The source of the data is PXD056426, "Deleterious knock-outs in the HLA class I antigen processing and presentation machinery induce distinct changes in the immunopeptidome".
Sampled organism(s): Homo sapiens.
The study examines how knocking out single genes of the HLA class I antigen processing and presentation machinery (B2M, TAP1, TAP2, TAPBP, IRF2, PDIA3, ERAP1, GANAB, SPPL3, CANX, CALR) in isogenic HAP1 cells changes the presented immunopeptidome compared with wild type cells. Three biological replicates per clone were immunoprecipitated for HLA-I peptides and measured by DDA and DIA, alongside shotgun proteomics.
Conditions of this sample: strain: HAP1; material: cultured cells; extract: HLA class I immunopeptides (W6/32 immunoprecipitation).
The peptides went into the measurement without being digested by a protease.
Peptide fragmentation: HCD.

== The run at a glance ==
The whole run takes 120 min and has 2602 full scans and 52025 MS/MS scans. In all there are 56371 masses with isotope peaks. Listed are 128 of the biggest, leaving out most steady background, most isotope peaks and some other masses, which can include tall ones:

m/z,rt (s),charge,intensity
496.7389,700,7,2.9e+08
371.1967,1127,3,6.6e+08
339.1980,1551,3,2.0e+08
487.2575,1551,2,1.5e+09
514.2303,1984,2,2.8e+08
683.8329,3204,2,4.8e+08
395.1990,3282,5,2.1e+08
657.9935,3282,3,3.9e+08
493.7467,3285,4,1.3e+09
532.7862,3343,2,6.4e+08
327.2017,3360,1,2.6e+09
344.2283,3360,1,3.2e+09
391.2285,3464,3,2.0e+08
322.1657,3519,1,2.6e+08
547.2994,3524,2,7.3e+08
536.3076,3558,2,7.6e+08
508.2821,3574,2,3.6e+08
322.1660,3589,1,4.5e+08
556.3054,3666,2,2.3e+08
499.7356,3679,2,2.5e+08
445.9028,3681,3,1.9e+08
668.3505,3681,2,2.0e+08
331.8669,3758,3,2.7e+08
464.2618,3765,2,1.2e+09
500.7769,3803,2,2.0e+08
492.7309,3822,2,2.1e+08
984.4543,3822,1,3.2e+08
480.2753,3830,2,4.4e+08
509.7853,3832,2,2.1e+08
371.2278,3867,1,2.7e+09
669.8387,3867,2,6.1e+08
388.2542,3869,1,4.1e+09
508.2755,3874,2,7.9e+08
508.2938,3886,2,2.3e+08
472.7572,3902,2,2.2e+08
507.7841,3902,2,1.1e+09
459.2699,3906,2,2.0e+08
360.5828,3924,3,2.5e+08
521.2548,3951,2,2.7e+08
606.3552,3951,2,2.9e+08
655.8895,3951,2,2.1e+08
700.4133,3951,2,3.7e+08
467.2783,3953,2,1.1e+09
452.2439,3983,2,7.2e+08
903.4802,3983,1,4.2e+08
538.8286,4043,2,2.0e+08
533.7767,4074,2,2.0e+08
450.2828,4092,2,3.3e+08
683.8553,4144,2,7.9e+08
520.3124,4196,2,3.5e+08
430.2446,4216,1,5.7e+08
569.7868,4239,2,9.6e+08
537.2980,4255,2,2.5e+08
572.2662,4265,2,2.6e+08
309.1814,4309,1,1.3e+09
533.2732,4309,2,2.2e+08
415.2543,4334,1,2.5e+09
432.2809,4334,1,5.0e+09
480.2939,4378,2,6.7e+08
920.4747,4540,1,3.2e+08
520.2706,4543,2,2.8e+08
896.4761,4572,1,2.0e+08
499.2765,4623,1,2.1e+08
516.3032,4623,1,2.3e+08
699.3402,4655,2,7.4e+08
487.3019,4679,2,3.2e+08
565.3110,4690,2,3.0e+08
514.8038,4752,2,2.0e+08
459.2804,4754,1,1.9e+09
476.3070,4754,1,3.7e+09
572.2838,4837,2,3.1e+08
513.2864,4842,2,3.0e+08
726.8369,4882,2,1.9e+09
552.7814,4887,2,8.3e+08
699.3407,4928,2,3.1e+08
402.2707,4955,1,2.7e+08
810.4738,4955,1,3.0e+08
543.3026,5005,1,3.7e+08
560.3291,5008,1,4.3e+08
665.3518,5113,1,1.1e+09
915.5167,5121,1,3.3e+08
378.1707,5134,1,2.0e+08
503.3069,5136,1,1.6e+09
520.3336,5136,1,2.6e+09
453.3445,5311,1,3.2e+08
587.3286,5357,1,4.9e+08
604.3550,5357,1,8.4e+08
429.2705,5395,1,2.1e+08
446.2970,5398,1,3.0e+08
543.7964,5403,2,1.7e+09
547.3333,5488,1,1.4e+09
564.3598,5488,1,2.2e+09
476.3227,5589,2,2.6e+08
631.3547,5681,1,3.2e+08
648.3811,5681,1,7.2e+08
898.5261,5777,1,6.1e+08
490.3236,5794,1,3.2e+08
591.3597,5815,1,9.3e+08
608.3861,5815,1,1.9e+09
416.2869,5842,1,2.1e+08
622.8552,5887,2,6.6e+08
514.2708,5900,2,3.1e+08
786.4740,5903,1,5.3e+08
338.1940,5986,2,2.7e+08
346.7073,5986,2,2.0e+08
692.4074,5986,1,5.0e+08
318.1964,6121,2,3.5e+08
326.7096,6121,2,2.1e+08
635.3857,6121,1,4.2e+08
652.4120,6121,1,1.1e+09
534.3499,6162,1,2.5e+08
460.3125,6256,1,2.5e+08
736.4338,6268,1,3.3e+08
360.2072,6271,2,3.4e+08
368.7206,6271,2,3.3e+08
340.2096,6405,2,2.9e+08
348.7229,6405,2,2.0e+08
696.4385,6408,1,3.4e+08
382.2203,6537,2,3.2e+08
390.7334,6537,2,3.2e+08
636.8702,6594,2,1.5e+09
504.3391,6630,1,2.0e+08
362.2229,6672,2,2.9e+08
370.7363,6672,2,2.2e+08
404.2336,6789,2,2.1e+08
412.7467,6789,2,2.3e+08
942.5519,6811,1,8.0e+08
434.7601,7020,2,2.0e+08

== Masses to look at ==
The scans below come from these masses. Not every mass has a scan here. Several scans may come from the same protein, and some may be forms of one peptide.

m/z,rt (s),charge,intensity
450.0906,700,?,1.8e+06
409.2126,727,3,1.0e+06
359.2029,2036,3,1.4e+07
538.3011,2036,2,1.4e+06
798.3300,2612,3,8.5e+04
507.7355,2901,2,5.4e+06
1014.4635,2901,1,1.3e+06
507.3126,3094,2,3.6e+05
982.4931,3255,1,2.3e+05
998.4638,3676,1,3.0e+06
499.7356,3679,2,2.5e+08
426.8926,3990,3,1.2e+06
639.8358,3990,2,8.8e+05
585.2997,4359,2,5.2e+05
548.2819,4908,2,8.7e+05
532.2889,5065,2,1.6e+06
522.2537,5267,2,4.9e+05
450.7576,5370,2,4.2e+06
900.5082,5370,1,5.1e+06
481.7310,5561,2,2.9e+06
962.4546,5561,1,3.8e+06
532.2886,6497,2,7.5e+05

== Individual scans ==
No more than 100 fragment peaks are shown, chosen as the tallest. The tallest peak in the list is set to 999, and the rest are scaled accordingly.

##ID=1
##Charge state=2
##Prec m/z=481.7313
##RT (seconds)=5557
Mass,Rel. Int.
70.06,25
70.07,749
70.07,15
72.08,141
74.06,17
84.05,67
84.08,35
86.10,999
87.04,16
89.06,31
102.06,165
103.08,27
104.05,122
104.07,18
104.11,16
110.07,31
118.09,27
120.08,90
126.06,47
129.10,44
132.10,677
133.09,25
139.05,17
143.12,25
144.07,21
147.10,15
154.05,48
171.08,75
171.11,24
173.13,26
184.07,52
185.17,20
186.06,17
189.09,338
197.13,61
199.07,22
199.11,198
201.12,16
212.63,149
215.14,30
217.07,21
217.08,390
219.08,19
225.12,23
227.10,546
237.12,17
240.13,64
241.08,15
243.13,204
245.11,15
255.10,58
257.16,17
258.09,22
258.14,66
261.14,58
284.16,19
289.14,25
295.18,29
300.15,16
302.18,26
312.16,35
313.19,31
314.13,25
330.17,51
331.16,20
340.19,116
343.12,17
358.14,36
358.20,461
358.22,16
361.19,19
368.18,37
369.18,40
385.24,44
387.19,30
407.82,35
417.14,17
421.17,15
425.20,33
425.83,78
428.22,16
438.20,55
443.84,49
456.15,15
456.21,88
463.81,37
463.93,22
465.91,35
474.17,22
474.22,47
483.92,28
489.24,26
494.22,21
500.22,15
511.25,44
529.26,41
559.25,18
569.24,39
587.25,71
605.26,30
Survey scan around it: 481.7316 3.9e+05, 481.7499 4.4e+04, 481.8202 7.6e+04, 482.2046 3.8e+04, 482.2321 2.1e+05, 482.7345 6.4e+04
Possible identities:
  SELGSMPEL | firm, 99%
Matched peaks: [(70.07, "immonium P"), (84.05, "immonium E-H2O"), (86.10, "immonium L/I"), (102.06, "immonium E"), (104.05, "immonium M"), (132.10, "y(1)"), (143.12, "internal LG-CO"), (171.11, "internal LG"), (189.09, "a(2)"), (199.07, "b(2)-H2O"), (199.11, "internal PE-CO"), (217.08, "b(2)"), (219.08, "internal SM"), (227.10, "internal PE"), (240.13, "internal LGS-H2O"), (243.13, "y(2)-H2O"), (258.14, "internal LGS"), (261.14, "y(2)"), (300.15, "internal ELG"), (312.16, "b(3)-H2O"), (330.17, "b(3)"), (340.19, "y(3)-H2O"), (358.14, "internal MPE"), (358.20, "y(3)"), (369.18, "b(4)-H2O"), (387.19, "b(4)"), (456.21, "b(5)-H2O"), (474.22, "b(5)"), (489.24, "y(4)"), (587.25, "b(6)-H2O"), (605.26, "b(6)")]

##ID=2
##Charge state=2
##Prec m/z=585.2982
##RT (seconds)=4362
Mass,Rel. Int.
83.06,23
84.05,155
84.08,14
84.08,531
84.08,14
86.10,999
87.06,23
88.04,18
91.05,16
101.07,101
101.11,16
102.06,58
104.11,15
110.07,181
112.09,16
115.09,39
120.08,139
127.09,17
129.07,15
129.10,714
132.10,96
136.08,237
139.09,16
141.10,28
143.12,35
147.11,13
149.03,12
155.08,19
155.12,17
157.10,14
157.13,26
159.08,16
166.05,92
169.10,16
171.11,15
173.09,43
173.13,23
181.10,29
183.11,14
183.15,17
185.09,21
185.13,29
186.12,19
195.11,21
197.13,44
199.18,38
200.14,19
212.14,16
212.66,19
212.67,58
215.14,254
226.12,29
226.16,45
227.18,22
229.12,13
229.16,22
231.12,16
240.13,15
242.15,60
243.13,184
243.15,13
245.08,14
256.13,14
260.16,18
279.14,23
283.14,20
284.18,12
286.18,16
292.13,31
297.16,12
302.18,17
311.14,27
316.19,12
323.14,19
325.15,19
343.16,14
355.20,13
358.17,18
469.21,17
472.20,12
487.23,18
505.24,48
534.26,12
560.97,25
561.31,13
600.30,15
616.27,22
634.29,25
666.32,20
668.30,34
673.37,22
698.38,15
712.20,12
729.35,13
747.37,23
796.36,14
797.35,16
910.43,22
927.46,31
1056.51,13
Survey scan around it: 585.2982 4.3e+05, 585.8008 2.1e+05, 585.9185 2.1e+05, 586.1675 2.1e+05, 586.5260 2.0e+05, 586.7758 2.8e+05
Possible identities:
  IEDNKFYQL | firm, 99%
Matched peaks: [(84.05, "immonium E-H2O"), (84.08, "immonium K-NH3"), (86.10, "immonium L/I"), (87.06, "immonium N"), (88.04, "immonium D"), (101.07, "immonium Q"), (101.11, "immonium K"), (102.06, "immonium E"), (120.08, "immonium F"), (132.10, "y(1)"), (136.08, "immonium Y"), (215.14, "a(2)"), (242.15, "y(2)-H2O"), (243.13, "b(2)"), (260.16, "y(2)"), (358.17, "internal DNK"), (472.20, "b(4)"), (505.24, "internal DNKF"), (600.30, "b(5)"), (698.38, "y(5)"), (729.35, "b(6)-H2O"), (747.37, "b(6)"), (910.43, "b(7)"), (927.46, "y(7)"), (1056.51, "y(8)")]

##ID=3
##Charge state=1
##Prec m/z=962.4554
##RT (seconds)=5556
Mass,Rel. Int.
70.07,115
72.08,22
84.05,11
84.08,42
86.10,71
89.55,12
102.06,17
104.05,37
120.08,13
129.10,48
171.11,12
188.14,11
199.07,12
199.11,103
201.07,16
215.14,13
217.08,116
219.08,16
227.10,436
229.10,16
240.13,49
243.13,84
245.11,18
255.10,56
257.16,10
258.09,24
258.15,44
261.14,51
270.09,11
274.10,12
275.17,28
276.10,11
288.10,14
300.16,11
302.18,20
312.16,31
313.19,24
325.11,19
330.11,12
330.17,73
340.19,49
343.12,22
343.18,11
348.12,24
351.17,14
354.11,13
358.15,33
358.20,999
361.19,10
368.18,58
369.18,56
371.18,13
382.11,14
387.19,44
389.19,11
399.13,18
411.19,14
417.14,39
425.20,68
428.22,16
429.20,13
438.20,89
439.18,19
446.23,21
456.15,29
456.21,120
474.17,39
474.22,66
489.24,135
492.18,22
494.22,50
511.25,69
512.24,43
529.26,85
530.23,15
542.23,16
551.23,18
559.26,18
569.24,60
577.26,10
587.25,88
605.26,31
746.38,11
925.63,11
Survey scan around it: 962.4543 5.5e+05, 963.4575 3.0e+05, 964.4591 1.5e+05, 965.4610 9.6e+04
The same neutral mass as scan 1, at another charge and at about the same time. Shared peaks include scan 1's b(2), b(3), b(4), b(5), b(6), y(2), y(3) and y(4).
Possible identities:
  SELGSMPEL | firm, 99%
Matched peaks: [(70.07, "immonium P"), (84.05, "immonium E-H2O"), (86.10, "immonium L/I"), (102.06, "immonium E"), (104.05, "immonium M"), (171.11, "internal LG"), (199.11, "internal PE-CO"), (201.07, "internal SM-H2O"), (217.08, "b(2)"), (219.08, "internal SM"), (227.10, "internal PE"), (229.10, "internal MP"), (240.13, "internal LGS-H2O"), (243.13, "y(2)-H2O"), (258.09, "internal GSM-H2O"), (258.15, "internal LGS"), (261.14, "y(2)"), (276.10, "internal GSM"), (300.16, "internal ELG"), (330.17, "b(3)"), (340.19, "y(3)-H2O"), (358.15, "internal MPE"), (358.20, "y(3)"), (369.18, "b(4)-H2O"), (387.19, "b(4)"), (389.19, "internal LGSM"), (446.23, "a(5)"), (456.21, "b(5)-H2O"), (474.22, "b(5)"), (489.24, "y(4)"), (577.26, "a(6)"), (587.25, "b(6)-H2O"), (605.26, "b(6)"), (746.38, "y(7)")]

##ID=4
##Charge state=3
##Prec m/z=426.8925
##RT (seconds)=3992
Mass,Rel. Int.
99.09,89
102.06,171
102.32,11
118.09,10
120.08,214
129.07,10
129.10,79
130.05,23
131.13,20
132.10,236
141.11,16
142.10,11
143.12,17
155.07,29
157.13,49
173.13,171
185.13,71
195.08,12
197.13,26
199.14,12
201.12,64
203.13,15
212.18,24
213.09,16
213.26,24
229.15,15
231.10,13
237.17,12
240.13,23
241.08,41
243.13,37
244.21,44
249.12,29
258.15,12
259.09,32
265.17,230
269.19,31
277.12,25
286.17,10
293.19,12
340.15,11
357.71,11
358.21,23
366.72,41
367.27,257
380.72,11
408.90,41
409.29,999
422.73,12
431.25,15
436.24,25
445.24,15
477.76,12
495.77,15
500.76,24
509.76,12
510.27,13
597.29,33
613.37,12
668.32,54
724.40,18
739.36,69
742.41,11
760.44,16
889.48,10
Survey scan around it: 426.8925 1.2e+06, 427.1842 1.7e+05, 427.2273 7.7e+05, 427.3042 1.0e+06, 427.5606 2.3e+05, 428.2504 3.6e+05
Possible identities:
  KEKNLFEEEL | firm, 99%
Matched peaks: [(102.06, "immonium E"), (120.08, "immonium F"), (132.10, "y(1)"), (240.13, "b(2)-H2O"), (243.13, "y(2)-H2O"), (258.15, "b(2)"), (380.72, "b(6)++"), (436.24, "b(7)-H2O++"), (445.24, "b(7)++"), (500.76, "b(8)-H2O++"), (509.76, "b(8)++"), (510.27, "b(8)++ M+1"), (613.37, "b(5)"), (760.44, "b(6)"), (889.48, "b(7)")]

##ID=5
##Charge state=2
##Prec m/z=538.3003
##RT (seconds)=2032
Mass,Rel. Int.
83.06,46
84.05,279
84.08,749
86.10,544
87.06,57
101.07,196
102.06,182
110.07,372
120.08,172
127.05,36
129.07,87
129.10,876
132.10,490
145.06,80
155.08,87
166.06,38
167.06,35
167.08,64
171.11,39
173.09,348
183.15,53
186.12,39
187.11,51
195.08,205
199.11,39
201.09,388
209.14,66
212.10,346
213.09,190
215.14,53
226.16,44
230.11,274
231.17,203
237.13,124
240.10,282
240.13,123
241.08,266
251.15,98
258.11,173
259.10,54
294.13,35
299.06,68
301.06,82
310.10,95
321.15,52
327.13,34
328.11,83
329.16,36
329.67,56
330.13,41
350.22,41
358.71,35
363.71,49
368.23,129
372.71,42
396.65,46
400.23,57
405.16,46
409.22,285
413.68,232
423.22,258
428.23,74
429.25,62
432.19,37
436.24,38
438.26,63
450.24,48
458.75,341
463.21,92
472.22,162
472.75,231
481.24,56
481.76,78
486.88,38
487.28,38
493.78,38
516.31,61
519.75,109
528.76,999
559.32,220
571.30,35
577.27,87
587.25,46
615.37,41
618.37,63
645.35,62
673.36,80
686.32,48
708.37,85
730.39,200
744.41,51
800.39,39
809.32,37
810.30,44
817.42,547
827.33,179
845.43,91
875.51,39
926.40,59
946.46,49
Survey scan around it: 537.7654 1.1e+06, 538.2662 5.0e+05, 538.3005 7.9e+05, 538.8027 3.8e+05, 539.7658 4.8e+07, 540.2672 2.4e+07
Possible identities:
  AEEKHLHVL | firm, 99%
Matched peaks: [(84.05, "immonium E-H2O"), (84.08, "immonium K-NH3"), (86.10, "immonium L/I"), (102.06, "immonium E"), (110.07, "immonium H"), (132.10, "y(1)"), (173.09, "a(2)"), (201.09, "b(2)"), (231.17, "y(2)"), (330.13, "b(3)"), (350.22, "y(3)-H2O"), (368.23, "y(3)"), (423.22, "b(7)++"), (429.25, "y(7)-H2O++"), (438.26, "y(7)++"), (472.75, "b(8)++"), (487.28, "internal HLHV"), (493.78, "y(8)-H2O++"), (516.31, "internal KHLH"), (577.27, "b(5)-H2O"), (618.37, "y(5)"), (708.37, "b(6)"), (845.43, "b(7)"), (875.51, "y(7)")]

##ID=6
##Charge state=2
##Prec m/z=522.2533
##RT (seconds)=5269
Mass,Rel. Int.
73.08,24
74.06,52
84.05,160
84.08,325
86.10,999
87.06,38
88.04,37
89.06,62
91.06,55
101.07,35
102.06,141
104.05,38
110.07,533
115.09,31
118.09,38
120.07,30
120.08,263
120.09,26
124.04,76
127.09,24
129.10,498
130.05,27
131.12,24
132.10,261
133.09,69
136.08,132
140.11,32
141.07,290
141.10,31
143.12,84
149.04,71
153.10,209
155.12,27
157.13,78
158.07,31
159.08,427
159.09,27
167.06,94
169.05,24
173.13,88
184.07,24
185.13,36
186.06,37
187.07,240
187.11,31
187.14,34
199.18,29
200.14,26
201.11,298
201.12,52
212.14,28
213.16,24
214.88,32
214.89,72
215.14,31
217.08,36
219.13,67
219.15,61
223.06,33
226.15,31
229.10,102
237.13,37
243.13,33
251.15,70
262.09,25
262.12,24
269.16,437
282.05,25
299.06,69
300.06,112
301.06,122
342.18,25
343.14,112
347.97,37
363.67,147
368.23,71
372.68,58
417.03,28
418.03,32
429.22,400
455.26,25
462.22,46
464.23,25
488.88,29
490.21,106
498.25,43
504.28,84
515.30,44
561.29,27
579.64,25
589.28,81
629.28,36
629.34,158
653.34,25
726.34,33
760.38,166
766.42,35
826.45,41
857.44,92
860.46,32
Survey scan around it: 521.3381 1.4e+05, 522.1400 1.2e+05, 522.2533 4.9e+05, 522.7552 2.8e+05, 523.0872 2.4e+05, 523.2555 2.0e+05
Possible identities:
  GEPMNFVHL | firm, 99%
Matched peaks: [(84.05, "immonium E-H2O"), (86.10, "immonium L/I"), (87.06, "immonium N"), (102.06, "immonium E"), (104.05, "immonium M"), (110.07, "immonium H"), (120.08, "immonium F"), (132.10, "y(1)"), (159.08, "a(2)"), (187.07, "b(2)"), (201.11, "internal PM-CO"), (229.10, "internal PM"), (237.13, "internal VH"), (251.15, "y(2)-H2O"), (262.12, "internal NF"), (269.16, "y(2)"), (343.14, "internal PMN"), (368.23, "y(3)"), (429.22, "y(7)++"), (490.21, "internal PMNF"), (498.25, "internal NFVH"), (515.30, "y(4)"), (589.28, "internal PMNFV"), (629.34, "y(5)"), (726.34, "internal PMNFVH"), (760.38, "y(6)"), (857.44, "y(7)")]

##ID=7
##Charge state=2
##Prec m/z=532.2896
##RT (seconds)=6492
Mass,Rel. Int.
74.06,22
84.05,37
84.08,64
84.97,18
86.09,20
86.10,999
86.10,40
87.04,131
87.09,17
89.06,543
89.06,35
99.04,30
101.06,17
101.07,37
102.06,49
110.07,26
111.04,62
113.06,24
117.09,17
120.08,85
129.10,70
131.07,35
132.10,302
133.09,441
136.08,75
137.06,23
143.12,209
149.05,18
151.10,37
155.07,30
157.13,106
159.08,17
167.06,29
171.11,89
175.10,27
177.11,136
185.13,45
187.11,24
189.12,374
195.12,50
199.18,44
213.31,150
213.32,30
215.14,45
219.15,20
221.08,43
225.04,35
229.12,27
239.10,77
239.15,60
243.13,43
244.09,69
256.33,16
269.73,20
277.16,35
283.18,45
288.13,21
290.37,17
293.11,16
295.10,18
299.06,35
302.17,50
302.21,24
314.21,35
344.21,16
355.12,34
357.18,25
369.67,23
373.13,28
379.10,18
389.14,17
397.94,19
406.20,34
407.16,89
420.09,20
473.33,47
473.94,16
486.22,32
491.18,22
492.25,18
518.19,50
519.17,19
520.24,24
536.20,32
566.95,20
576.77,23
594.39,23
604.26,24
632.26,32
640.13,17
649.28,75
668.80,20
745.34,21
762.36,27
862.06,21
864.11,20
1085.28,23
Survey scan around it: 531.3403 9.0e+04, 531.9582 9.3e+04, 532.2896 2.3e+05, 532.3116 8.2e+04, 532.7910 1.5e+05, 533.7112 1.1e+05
Possible identities:
  IENEYIIGL | good, 95%
Matched peaks: [(84.05, "immonium E-H2O"), (86.10, "immonium L/I"), (102.06, "immonium E"), (132.10, "y(1)"), (136.08, "immonium Y"), (171.11, "y(2)-H2O"), (189.12, "y(2)"), (215.14, "a(2)"), (243.13, "b(2)"), (302.21, "y(3)"), (355.12, "internal ENE-H2O"), (357.18, "b(3)"), (373.13, "internal ENE"), (389.14, "internal NEY-H2O"), (406.20, "internal EYI"), (407.16, "internal NEY"), (486.22, "b(4)"), (520.24, "internal NEYI"), (536.20, "internal ENEY"), (632.26, "b(5)-NH3"), (649.28, "b(5)"), (745.34, "b(6)-NH3"), (762.36, "b(6)")]

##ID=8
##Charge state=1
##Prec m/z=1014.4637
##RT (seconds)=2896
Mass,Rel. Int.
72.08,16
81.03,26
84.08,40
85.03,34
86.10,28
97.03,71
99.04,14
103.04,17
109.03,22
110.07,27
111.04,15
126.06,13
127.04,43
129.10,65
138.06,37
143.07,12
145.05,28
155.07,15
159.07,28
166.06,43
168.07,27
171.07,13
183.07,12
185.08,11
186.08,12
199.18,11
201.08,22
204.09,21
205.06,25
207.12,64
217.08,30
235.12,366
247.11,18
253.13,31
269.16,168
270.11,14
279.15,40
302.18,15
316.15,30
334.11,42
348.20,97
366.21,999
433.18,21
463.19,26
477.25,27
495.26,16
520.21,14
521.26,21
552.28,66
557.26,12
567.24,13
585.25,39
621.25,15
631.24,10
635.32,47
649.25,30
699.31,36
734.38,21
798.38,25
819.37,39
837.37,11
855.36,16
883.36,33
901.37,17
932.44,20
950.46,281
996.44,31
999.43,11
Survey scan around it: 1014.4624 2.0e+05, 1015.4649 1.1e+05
Possible identities:
  SEVM[Oxidation]GEPHL | firm, 99%
Matched peaks: [(72.08, "immonium V"), (86.10, "immonium L/I"), (110.07, "immonium H"), (205.06, "internal M[Oxidation]G"), (207.12, "internal PH-CO"), (217.08, "b(2)"), (235.12, "internal PH"), (247.11, "internal VM[Oxidation]"), (269.16, "y(2)"), (316.15, "b(3)"), (334.11, "internal M[Oxidation]GE"), (348.20, "y(3)-H2O"), (366.21, "y(3)"), (433.18, "internal EVM[Oxidation]G"), (463.19, "b(4)"), (477.25, "y(4)-H2O"), (495.26, "y(4)"), (520.21, "b(5)"), (552.28, "y(5)"), (585.25, "b(6)-CH4SO"), (621.25, "a(6)"), (631.24, "b(6)-H2O"), (635.32, "y(6)-CH4SO"), (649.25, "b(6)"), (699.31, "y(6)"), (734.38, "y(7)-CH4SO"), (798.38, "y(7)"), (819.37, "b(8)-CH4SO"), (855.36, "a(8)"), (883.36, "b(8)"), (950.46, "precursor-CH4SO"), (996.44, "precursor-H2O")]

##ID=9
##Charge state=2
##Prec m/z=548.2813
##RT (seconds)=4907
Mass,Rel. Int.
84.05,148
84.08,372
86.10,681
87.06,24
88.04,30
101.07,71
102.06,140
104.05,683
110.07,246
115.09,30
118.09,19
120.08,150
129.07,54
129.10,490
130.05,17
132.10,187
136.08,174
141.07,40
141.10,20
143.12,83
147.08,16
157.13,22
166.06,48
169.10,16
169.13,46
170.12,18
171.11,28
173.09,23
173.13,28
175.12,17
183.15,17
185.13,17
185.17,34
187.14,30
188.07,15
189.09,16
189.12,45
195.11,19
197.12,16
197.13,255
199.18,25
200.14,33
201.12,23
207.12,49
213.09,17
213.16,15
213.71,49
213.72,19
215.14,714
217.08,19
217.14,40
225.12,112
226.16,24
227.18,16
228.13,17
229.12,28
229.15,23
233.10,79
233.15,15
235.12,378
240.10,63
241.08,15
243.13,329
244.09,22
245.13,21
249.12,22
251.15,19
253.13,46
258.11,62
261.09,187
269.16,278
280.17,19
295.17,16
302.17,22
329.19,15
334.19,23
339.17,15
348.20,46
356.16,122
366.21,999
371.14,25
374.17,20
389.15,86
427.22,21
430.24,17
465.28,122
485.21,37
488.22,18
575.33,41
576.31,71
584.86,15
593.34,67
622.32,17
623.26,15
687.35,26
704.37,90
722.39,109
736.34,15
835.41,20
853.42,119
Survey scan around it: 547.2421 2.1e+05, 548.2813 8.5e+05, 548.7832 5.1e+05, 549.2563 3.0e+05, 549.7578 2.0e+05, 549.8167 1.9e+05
Possible identities:
  ELMEQVPHI | firm, 99%
Matched peaks: [(84.05, "immonium E-H2O"), (86.10, "immonium L/I"), (101.07, "immonium Q"), (102.06, "a(1)"), (104.05, "immonium M"), (110.07, "immonium H"), (132.10, "y(1)"), (169.13, "internal VP-CO"), (197.13, "internal VP"), (200.14, "internal QV-CO"), (207.12, "internal PH-CO"), (215.14, "a(2)"), (217.14, "internal LM-CO"), (225.12, "b(2)-H2O"), (228.13, "internal QV"), (233.10, "internal ME-CO"), (235.12, "internal PH"), (240.10, "internal EQ-H2O"), (243.13, "b(2)"), (245.13, "internal LM"), (251.15, "y(2)-H2O"), (258.11, "internal EQ"), (261.09, "internal ME"), (269.16, "y(2)"), (334.19, "internal VPH"), (348.20, "y(3)-H2O"), (356.16, "b(3)-H2O"), (366.21, "y(3)"), (371.14, "internal MEQ-H2O"), (374.17, "b(3)"), (389.15, "internal MEQ"), (427.22, "y(7)++"), (465.28, "y(4)"), (485.21, "b(4)-H2O"), (488.22, "internal MEQV"), (576.31, "y(5)-NH3"), (593.34, "y(5)"), (704.37, "y(6)-H2O"), (722.39, "y(6)"), (835.41, "y(7)-H2O"), (853.42, "y(7)")]

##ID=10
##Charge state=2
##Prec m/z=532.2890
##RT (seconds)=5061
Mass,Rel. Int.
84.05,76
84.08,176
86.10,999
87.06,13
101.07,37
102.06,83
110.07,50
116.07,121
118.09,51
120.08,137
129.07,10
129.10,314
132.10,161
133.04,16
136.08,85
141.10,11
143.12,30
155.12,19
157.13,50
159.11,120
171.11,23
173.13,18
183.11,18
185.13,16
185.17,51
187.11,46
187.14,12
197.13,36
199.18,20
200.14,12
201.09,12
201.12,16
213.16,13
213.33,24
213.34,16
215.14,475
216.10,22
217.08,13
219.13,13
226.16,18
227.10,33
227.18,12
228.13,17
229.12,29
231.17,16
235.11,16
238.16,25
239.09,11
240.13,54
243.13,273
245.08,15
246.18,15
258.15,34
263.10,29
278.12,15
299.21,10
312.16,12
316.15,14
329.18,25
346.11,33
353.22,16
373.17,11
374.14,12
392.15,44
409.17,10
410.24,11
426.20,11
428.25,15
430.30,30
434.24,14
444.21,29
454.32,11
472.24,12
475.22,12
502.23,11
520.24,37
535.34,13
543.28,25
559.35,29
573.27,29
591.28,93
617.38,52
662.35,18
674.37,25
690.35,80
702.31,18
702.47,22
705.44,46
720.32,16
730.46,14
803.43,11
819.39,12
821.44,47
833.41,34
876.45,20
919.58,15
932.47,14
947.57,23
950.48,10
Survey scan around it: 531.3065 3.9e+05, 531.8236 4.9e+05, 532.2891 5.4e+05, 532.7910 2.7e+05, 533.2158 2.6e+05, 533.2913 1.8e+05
Possible identities:
  LEFDEKAVL | firm, 99%
Matched peaks: [(84.05, "immonium E-H2O"), (84.08, "immonium K-NH3"), (86.10, "immonium L/I"), (102.06, "immonium E"), (120.08, "immonium F"), (132.10, "y(1)"), (143.12, "internal AV-CO"), (171.11, "internal AV"), (200.14, "internal KA"), (213.16, "y(2)-H2O"), (215.14, "a(2)"), (217.08, "internal DE-CO"), (231.17, "y(2)"), (235.11, "internal FD-CO"), (240.13, "internal EK-H2O"), (243.13, "b(2)"), (245.08, "internal DE"), (258.15, "internal EK"), (263.10, "internal FD"), (299.21, "internal KAV"), (329.18, "internal EKA"), (373.17, "b(6)-NH3++"), (374.14, "internal EFD-H2O"), (392.15, "internal EFD"), (428.25, "internal EKAV"), (430.30, "y(4)"), (444.21, "internal DEKA"), (520.24, "internal FDEK"), (559.35, "y(5)"), (674.37, "y(6)"), (803.43, "y(7)-H2O"), (821.44, "y(7)"), (833.41, "b(7)"), (932.47, "b(8)"), (950.48, "y(8)")]

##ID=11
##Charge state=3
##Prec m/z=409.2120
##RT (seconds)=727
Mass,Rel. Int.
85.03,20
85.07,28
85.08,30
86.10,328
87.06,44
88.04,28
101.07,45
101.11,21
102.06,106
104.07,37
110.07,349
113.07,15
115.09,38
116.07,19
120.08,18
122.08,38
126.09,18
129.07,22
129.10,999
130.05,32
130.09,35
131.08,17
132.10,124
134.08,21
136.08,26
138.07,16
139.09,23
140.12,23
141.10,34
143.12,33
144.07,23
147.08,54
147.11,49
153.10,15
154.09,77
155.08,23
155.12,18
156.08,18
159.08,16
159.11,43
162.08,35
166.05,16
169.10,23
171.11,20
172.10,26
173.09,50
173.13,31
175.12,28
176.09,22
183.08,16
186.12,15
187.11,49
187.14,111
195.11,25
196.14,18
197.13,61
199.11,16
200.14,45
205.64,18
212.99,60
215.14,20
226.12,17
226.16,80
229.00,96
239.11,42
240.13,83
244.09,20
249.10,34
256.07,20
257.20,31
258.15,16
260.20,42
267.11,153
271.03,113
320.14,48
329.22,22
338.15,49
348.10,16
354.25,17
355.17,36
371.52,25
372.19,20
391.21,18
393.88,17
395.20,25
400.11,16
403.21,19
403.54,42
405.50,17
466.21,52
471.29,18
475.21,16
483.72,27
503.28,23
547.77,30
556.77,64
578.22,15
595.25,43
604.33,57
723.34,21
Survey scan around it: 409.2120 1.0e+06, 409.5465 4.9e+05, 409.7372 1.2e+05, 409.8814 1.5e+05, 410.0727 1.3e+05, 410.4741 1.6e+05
Possible identities:
  HEAQEKNEKL | firm, 99%
Matched peaks: [(86.10, "immonium L/I"), (87.06, "immonium N"), (101.07, "immonium Q"), (101.11, "immonium K"), (102.06, "immonium E"), (110.07, "immonium H"), (132.10, "y(1)"), (239.11, "a(2)"), (249.10, "b(2)-H2O"), (260.20, "y(2)"), (267.11, "b(2)"), (320.14, "b(3)-H2O"), (338.15, "b(3)"), (372.19, "internal EKN"), (403.21, "precursor-H2O+++"), (403.54, "precursor-NH3+++"), (466.21, "b(4)"), (475.21, "b(8)-NH3++"), (483.72, "b(8)++"), (503.28, "y(4)"), (547.77, "b(9)++"), (578.22, "b(5)-NH3"), (595.25, "b(5)"), (723.34, "b(6)")]

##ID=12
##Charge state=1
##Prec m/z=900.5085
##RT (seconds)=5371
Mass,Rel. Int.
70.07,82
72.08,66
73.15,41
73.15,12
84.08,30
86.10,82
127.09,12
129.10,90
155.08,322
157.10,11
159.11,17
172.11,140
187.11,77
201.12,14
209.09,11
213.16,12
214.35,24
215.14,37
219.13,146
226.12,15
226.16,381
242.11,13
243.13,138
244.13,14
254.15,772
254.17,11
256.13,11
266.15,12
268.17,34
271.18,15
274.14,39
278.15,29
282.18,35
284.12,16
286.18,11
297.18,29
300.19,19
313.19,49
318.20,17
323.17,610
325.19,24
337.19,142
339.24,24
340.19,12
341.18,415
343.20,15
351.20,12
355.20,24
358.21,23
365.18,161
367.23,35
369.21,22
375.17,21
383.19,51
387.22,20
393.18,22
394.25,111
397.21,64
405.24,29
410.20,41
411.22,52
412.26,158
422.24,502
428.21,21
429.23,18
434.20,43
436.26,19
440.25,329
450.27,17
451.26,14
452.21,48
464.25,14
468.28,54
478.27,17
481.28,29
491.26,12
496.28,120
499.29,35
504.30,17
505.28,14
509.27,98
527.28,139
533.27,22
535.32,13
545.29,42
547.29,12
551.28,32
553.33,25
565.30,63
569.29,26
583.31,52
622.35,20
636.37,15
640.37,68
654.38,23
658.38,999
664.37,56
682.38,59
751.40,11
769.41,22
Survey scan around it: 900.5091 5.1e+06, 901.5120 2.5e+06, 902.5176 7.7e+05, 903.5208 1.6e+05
Possible identities:
  IEPGVSVSL | firm, 99%
Matched peaks: [(70.07, "immonium P"), (72.08, "immonium V"), (86.10, "immonium L/I"), (201.12, "y(2)-H2O"), (215.14, "a(2)"), (219.13, "y(2)"), (226.12, "internal GVS-H2O"), (243.13, "b(2)"), (244.13, "internal GVS"), (254.15, "internal PGV"), (256.13, "internal SVS-H2O"), (268.17, "internal VSV-H2O"), (274.14, "internal SVS"), (284.12, "internal EPG"), (286.18, "internal VSV"), (300.19, "y(3)-H2O"), (318.20, "y(3)"), (340.19, "b(3)"), (341.18, "internal PGVS"), (343.20, "internal GVSV"), (369.21, "a(4)"), (383.19, "internal EPGV"), (387.22, "y(4)-H2O"), (397.21, "b(4)"), (405.24, "y(4)"), (440.25, "internal PGVSV"), (468.28, "a(5)"), (478.27, "b(5)-H2O"), (496.28, "b(5)"), (504.30, "y(5)"), (527.28, "internal PGVSVS"), (565.30, "b(6)-H2O"), (583.31, "b(6)"), (640.37, "y(7)-H2O"), (654.38, "a(7)"), (658.38, "y(7)"), (664.37, "b(7)-H2O"), (682.38, "b(7)"), (751.40, "b(8)-H2O"), (769.41, "b(8)")]

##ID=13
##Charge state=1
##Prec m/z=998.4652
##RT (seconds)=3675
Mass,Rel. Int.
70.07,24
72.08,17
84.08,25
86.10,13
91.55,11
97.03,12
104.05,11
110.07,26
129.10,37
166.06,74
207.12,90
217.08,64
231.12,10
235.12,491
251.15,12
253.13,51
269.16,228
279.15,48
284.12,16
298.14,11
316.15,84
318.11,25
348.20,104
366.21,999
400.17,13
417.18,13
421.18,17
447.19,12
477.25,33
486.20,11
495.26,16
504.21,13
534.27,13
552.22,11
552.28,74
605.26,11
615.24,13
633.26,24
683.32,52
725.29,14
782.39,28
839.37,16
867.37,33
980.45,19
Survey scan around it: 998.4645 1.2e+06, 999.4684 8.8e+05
Compared with scan 8, the neutral mass is about 16.00 Da lighter. Shared peaks include that scan's b(2), b(3), y(2), y(3), y(4) and y(5). Shifted by that mass: that scan's b(4) to 447.19, b(5) to 504.21, b(6) to 633.26, b(8) to 867.37, y(6) to 683.32.
Possible identities:
  SEVMGEPHL | firm, 99%
Matched peaks: [(70.07, "immonium P"), (72.08, "immonium V"), (86.10, "immonium L/I"), (104.05, "immonium M"), (110.07, "immonium H"), (207.12, "internal PH-CO"), (217.08, "b(2)"), (231.12, "internal VM"), (235.12, "internal PH"), (251.15, "y(2)-H2O"), (269.16, "y(2)"), (284.12, "internal GEP"), (316.15, "b(3)"), (318.11, "internal MGE"), (348.20, "y(3)-H2O"), (366.21, "y(3)"), (417.18, "internal EVMG"), (421.18, "internal GEPH"), (447.19, "b(4)"), (477.25, "y(4)-H2O"), (486.20, "b(5)-H2O"), (495.26, "y(4)"), (504.21, "b(5)"), (534.27, "y(5)-H2O"), (552.28, "y(5)"), (605.26, "a(6)"), (615.24, "b(6)-H2O"), (633.26, "b(6)"), (683.32, "y(6)"), (782.39, "y(7)"), (839.37, "a(8)"), (867.37, "b(8)"), (980.45, "precursor-H2O")]

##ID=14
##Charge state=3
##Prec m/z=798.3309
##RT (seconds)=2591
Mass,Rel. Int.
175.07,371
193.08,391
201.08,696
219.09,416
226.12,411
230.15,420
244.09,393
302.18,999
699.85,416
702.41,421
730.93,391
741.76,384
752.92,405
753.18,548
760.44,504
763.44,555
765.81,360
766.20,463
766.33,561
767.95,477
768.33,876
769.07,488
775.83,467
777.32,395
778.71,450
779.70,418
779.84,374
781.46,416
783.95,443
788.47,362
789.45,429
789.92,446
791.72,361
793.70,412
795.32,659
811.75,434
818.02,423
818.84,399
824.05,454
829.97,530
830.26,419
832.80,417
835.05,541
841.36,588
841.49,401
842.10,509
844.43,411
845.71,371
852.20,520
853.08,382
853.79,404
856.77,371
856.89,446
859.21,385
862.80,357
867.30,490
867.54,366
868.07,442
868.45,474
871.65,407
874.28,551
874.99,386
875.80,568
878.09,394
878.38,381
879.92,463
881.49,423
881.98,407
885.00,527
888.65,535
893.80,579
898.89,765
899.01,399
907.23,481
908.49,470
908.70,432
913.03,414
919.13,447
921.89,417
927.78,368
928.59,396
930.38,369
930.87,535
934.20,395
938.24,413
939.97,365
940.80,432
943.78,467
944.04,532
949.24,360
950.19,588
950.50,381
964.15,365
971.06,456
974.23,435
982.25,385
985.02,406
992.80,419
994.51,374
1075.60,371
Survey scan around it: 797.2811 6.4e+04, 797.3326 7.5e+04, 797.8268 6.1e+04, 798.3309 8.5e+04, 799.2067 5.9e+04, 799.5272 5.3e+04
Possible identities: unidentified

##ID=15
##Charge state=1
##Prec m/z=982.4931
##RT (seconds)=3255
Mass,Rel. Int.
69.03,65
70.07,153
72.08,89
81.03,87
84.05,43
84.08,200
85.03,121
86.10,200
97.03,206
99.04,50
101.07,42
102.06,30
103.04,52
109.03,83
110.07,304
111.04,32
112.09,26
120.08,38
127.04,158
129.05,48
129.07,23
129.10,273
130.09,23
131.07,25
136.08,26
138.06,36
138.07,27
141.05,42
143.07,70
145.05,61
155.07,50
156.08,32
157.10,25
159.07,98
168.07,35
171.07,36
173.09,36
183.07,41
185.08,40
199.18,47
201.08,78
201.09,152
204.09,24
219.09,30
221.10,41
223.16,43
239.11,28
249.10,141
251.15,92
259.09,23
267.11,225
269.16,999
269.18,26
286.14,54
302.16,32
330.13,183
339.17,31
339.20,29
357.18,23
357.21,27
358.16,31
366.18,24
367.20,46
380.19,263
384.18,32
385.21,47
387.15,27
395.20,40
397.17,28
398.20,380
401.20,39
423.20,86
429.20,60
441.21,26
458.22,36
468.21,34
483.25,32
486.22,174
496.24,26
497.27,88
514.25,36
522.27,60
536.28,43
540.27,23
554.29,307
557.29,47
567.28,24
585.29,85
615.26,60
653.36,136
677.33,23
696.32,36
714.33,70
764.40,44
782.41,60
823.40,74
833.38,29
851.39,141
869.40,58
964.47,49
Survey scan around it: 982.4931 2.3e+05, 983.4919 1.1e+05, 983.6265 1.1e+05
Possible identities:
  AEEVGVEHL | firm, 99%
Matched peaks: [(72.08, "immonium V"), (84.05, "immonium E-H2O"), (86.10, "immonium L/I"), (102.06, "immonium E"), (110.07, "immonium H"), (129.10, "internal VG-CO"), (157.10, "internal VG"), (173.09, "a(2)"), (201.09, "b(2)"), (239.11, "internal EH-CO"), (249.10, "internal EH-H2O"), (251.15, "y(2)-H2O"), (259.09, "internal EE"), (267.11, "internal EH"), (269.16, "y(2)"), (286.14, "internal EVG"), (330.13, "b(3)"), (358.16, "internal EEV"), (366.18, "internal VEH"), (380.19, "y(3)-H2O"), (385.21, "internal EVGV"), (398.20, "y(3)"), (401.20, "a(4)"), (423.20, "internal GVEH"), (429.20, "b(4)"), (458.22, "a(5)"), (468.21, "b(5)-H2O"), (486.22, "b(5)"), (497.27, "y(4)"), (536.28, "y(5)-H2O"), (554.29, "y(5)"), (557.29, "a(6)"), (567.28, "b(6)-H2O"), (585.29, "b(6)"), (653.36, "y(6)"), (696.32, "b(7)-H2O"), (714.33, "b(7)"), (764.40, "y(7)-H2O"), (782.41, "y(7)"), (823.40, "a(8)"), (833.38, "b(8)-H2O"), (851.39, "b(8)"), (964.47, "precursor-H2O")]

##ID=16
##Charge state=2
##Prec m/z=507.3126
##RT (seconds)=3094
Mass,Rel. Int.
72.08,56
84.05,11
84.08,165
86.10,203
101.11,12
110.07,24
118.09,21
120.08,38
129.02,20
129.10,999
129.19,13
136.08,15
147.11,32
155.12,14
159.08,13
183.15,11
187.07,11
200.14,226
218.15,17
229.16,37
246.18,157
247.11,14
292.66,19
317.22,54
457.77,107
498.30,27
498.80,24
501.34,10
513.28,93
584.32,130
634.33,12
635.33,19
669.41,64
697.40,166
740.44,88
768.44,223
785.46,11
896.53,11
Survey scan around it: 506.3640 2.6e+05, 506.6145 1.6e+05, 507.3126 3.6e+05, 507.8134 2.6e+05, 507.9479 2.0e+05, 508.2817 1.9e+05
Possible identities:
  RLQDAIAKV | firm, 99%
Matched peaks: [(72.08, "immonium V"), (84.05, "immonium Q-NH3"), (84.08, "immonium K-NH3"), (86.10, "immonium L/I"), (101.11, "immonium K"), (118.09, "y(1)"), (229.16, "y(2)-NH3"), (246.18, "y(2)"), (292.66, "b(5)++"), (317.22, "y(3)"), (498.30, "precursor-H2O++"), (498.80, "precursor-NH3++"), (501.34, "y(5)"), (513.28, "b(4)"), (584.32, "b(5)"), (669.41, "a(6)"), (697.40, "b(6)"), (740.44, "a(7)"), (768.44, "b(7)"), (896.53, "b(8)")]

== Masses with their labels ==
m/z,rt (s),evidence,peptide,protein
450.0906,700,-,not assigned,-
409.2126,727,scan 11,HEAQEKNEKL,SPECC1L
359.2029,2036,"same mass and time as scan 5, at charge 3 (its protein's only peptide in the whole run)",AEEKHLHVL,RDH11 (rests on one peptide)
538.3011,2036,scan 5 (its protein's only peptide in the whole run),AEEKHLHVL,RDH11 (rests on one peptide)
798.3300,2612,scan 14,not assigned,-
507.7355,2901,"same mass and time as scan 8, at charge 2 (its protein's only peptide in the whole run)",SEVM[Oxidation]GEPHL,POMP (rests on one peptide)
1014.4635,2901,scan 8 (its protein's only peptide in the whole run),SEVM[Oxidation]GEPHL,POMP (rests on one peptide)
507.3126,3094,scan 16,RLQDAIAKV,SPECC1L
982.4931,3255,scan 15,AEEVGVEHL,PSMD7
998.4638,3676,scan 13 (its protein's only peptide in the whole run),SEVMGEPHL,POMP (rests on one peptide)
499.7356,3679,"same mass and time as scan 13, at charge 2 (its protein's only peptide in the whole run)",SEVMGEPHL,POMP (rests on one peptide)
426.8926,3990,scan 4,KEKNLFEEEL,HMMR
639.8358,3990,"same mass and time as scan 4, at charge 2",KEKNLFEEEL,HMMR
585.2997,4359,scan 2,IEDNKFYQL,FAM184A
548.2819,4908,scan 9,ELMEQVPHI,PPP4R1
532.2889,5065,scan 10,LEFDEKAVL,LARS1
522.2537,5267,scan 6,GEPMNFVHL,CDC42SE1
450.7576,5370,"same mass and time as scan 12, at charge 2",IEPGVSVSL,LARS1
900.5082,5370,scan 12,IEPGVSVSL,LARS1
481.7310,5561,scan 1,SELGSMPEL,LARS1
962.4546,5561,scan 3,SELGSMPEL,LARS1
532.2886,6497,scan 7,IENEYIIGL,FBXL5

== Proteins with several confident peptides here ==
- Scans 1, 3, 10 and 12: 3 peptides of Leucine--tRNA ligase, cytoplasmic (LARS1, Q9P2J5). These scans cover residues 974-982, 1012-1020 and 1063-1071 of its 1176 residues.
- Scans 11 and 16: 2 peptides of Cytospin-A (SPECC1L, Q69YQ0). These scans cover residues 639-647 and 779-788 of its 1117 residues.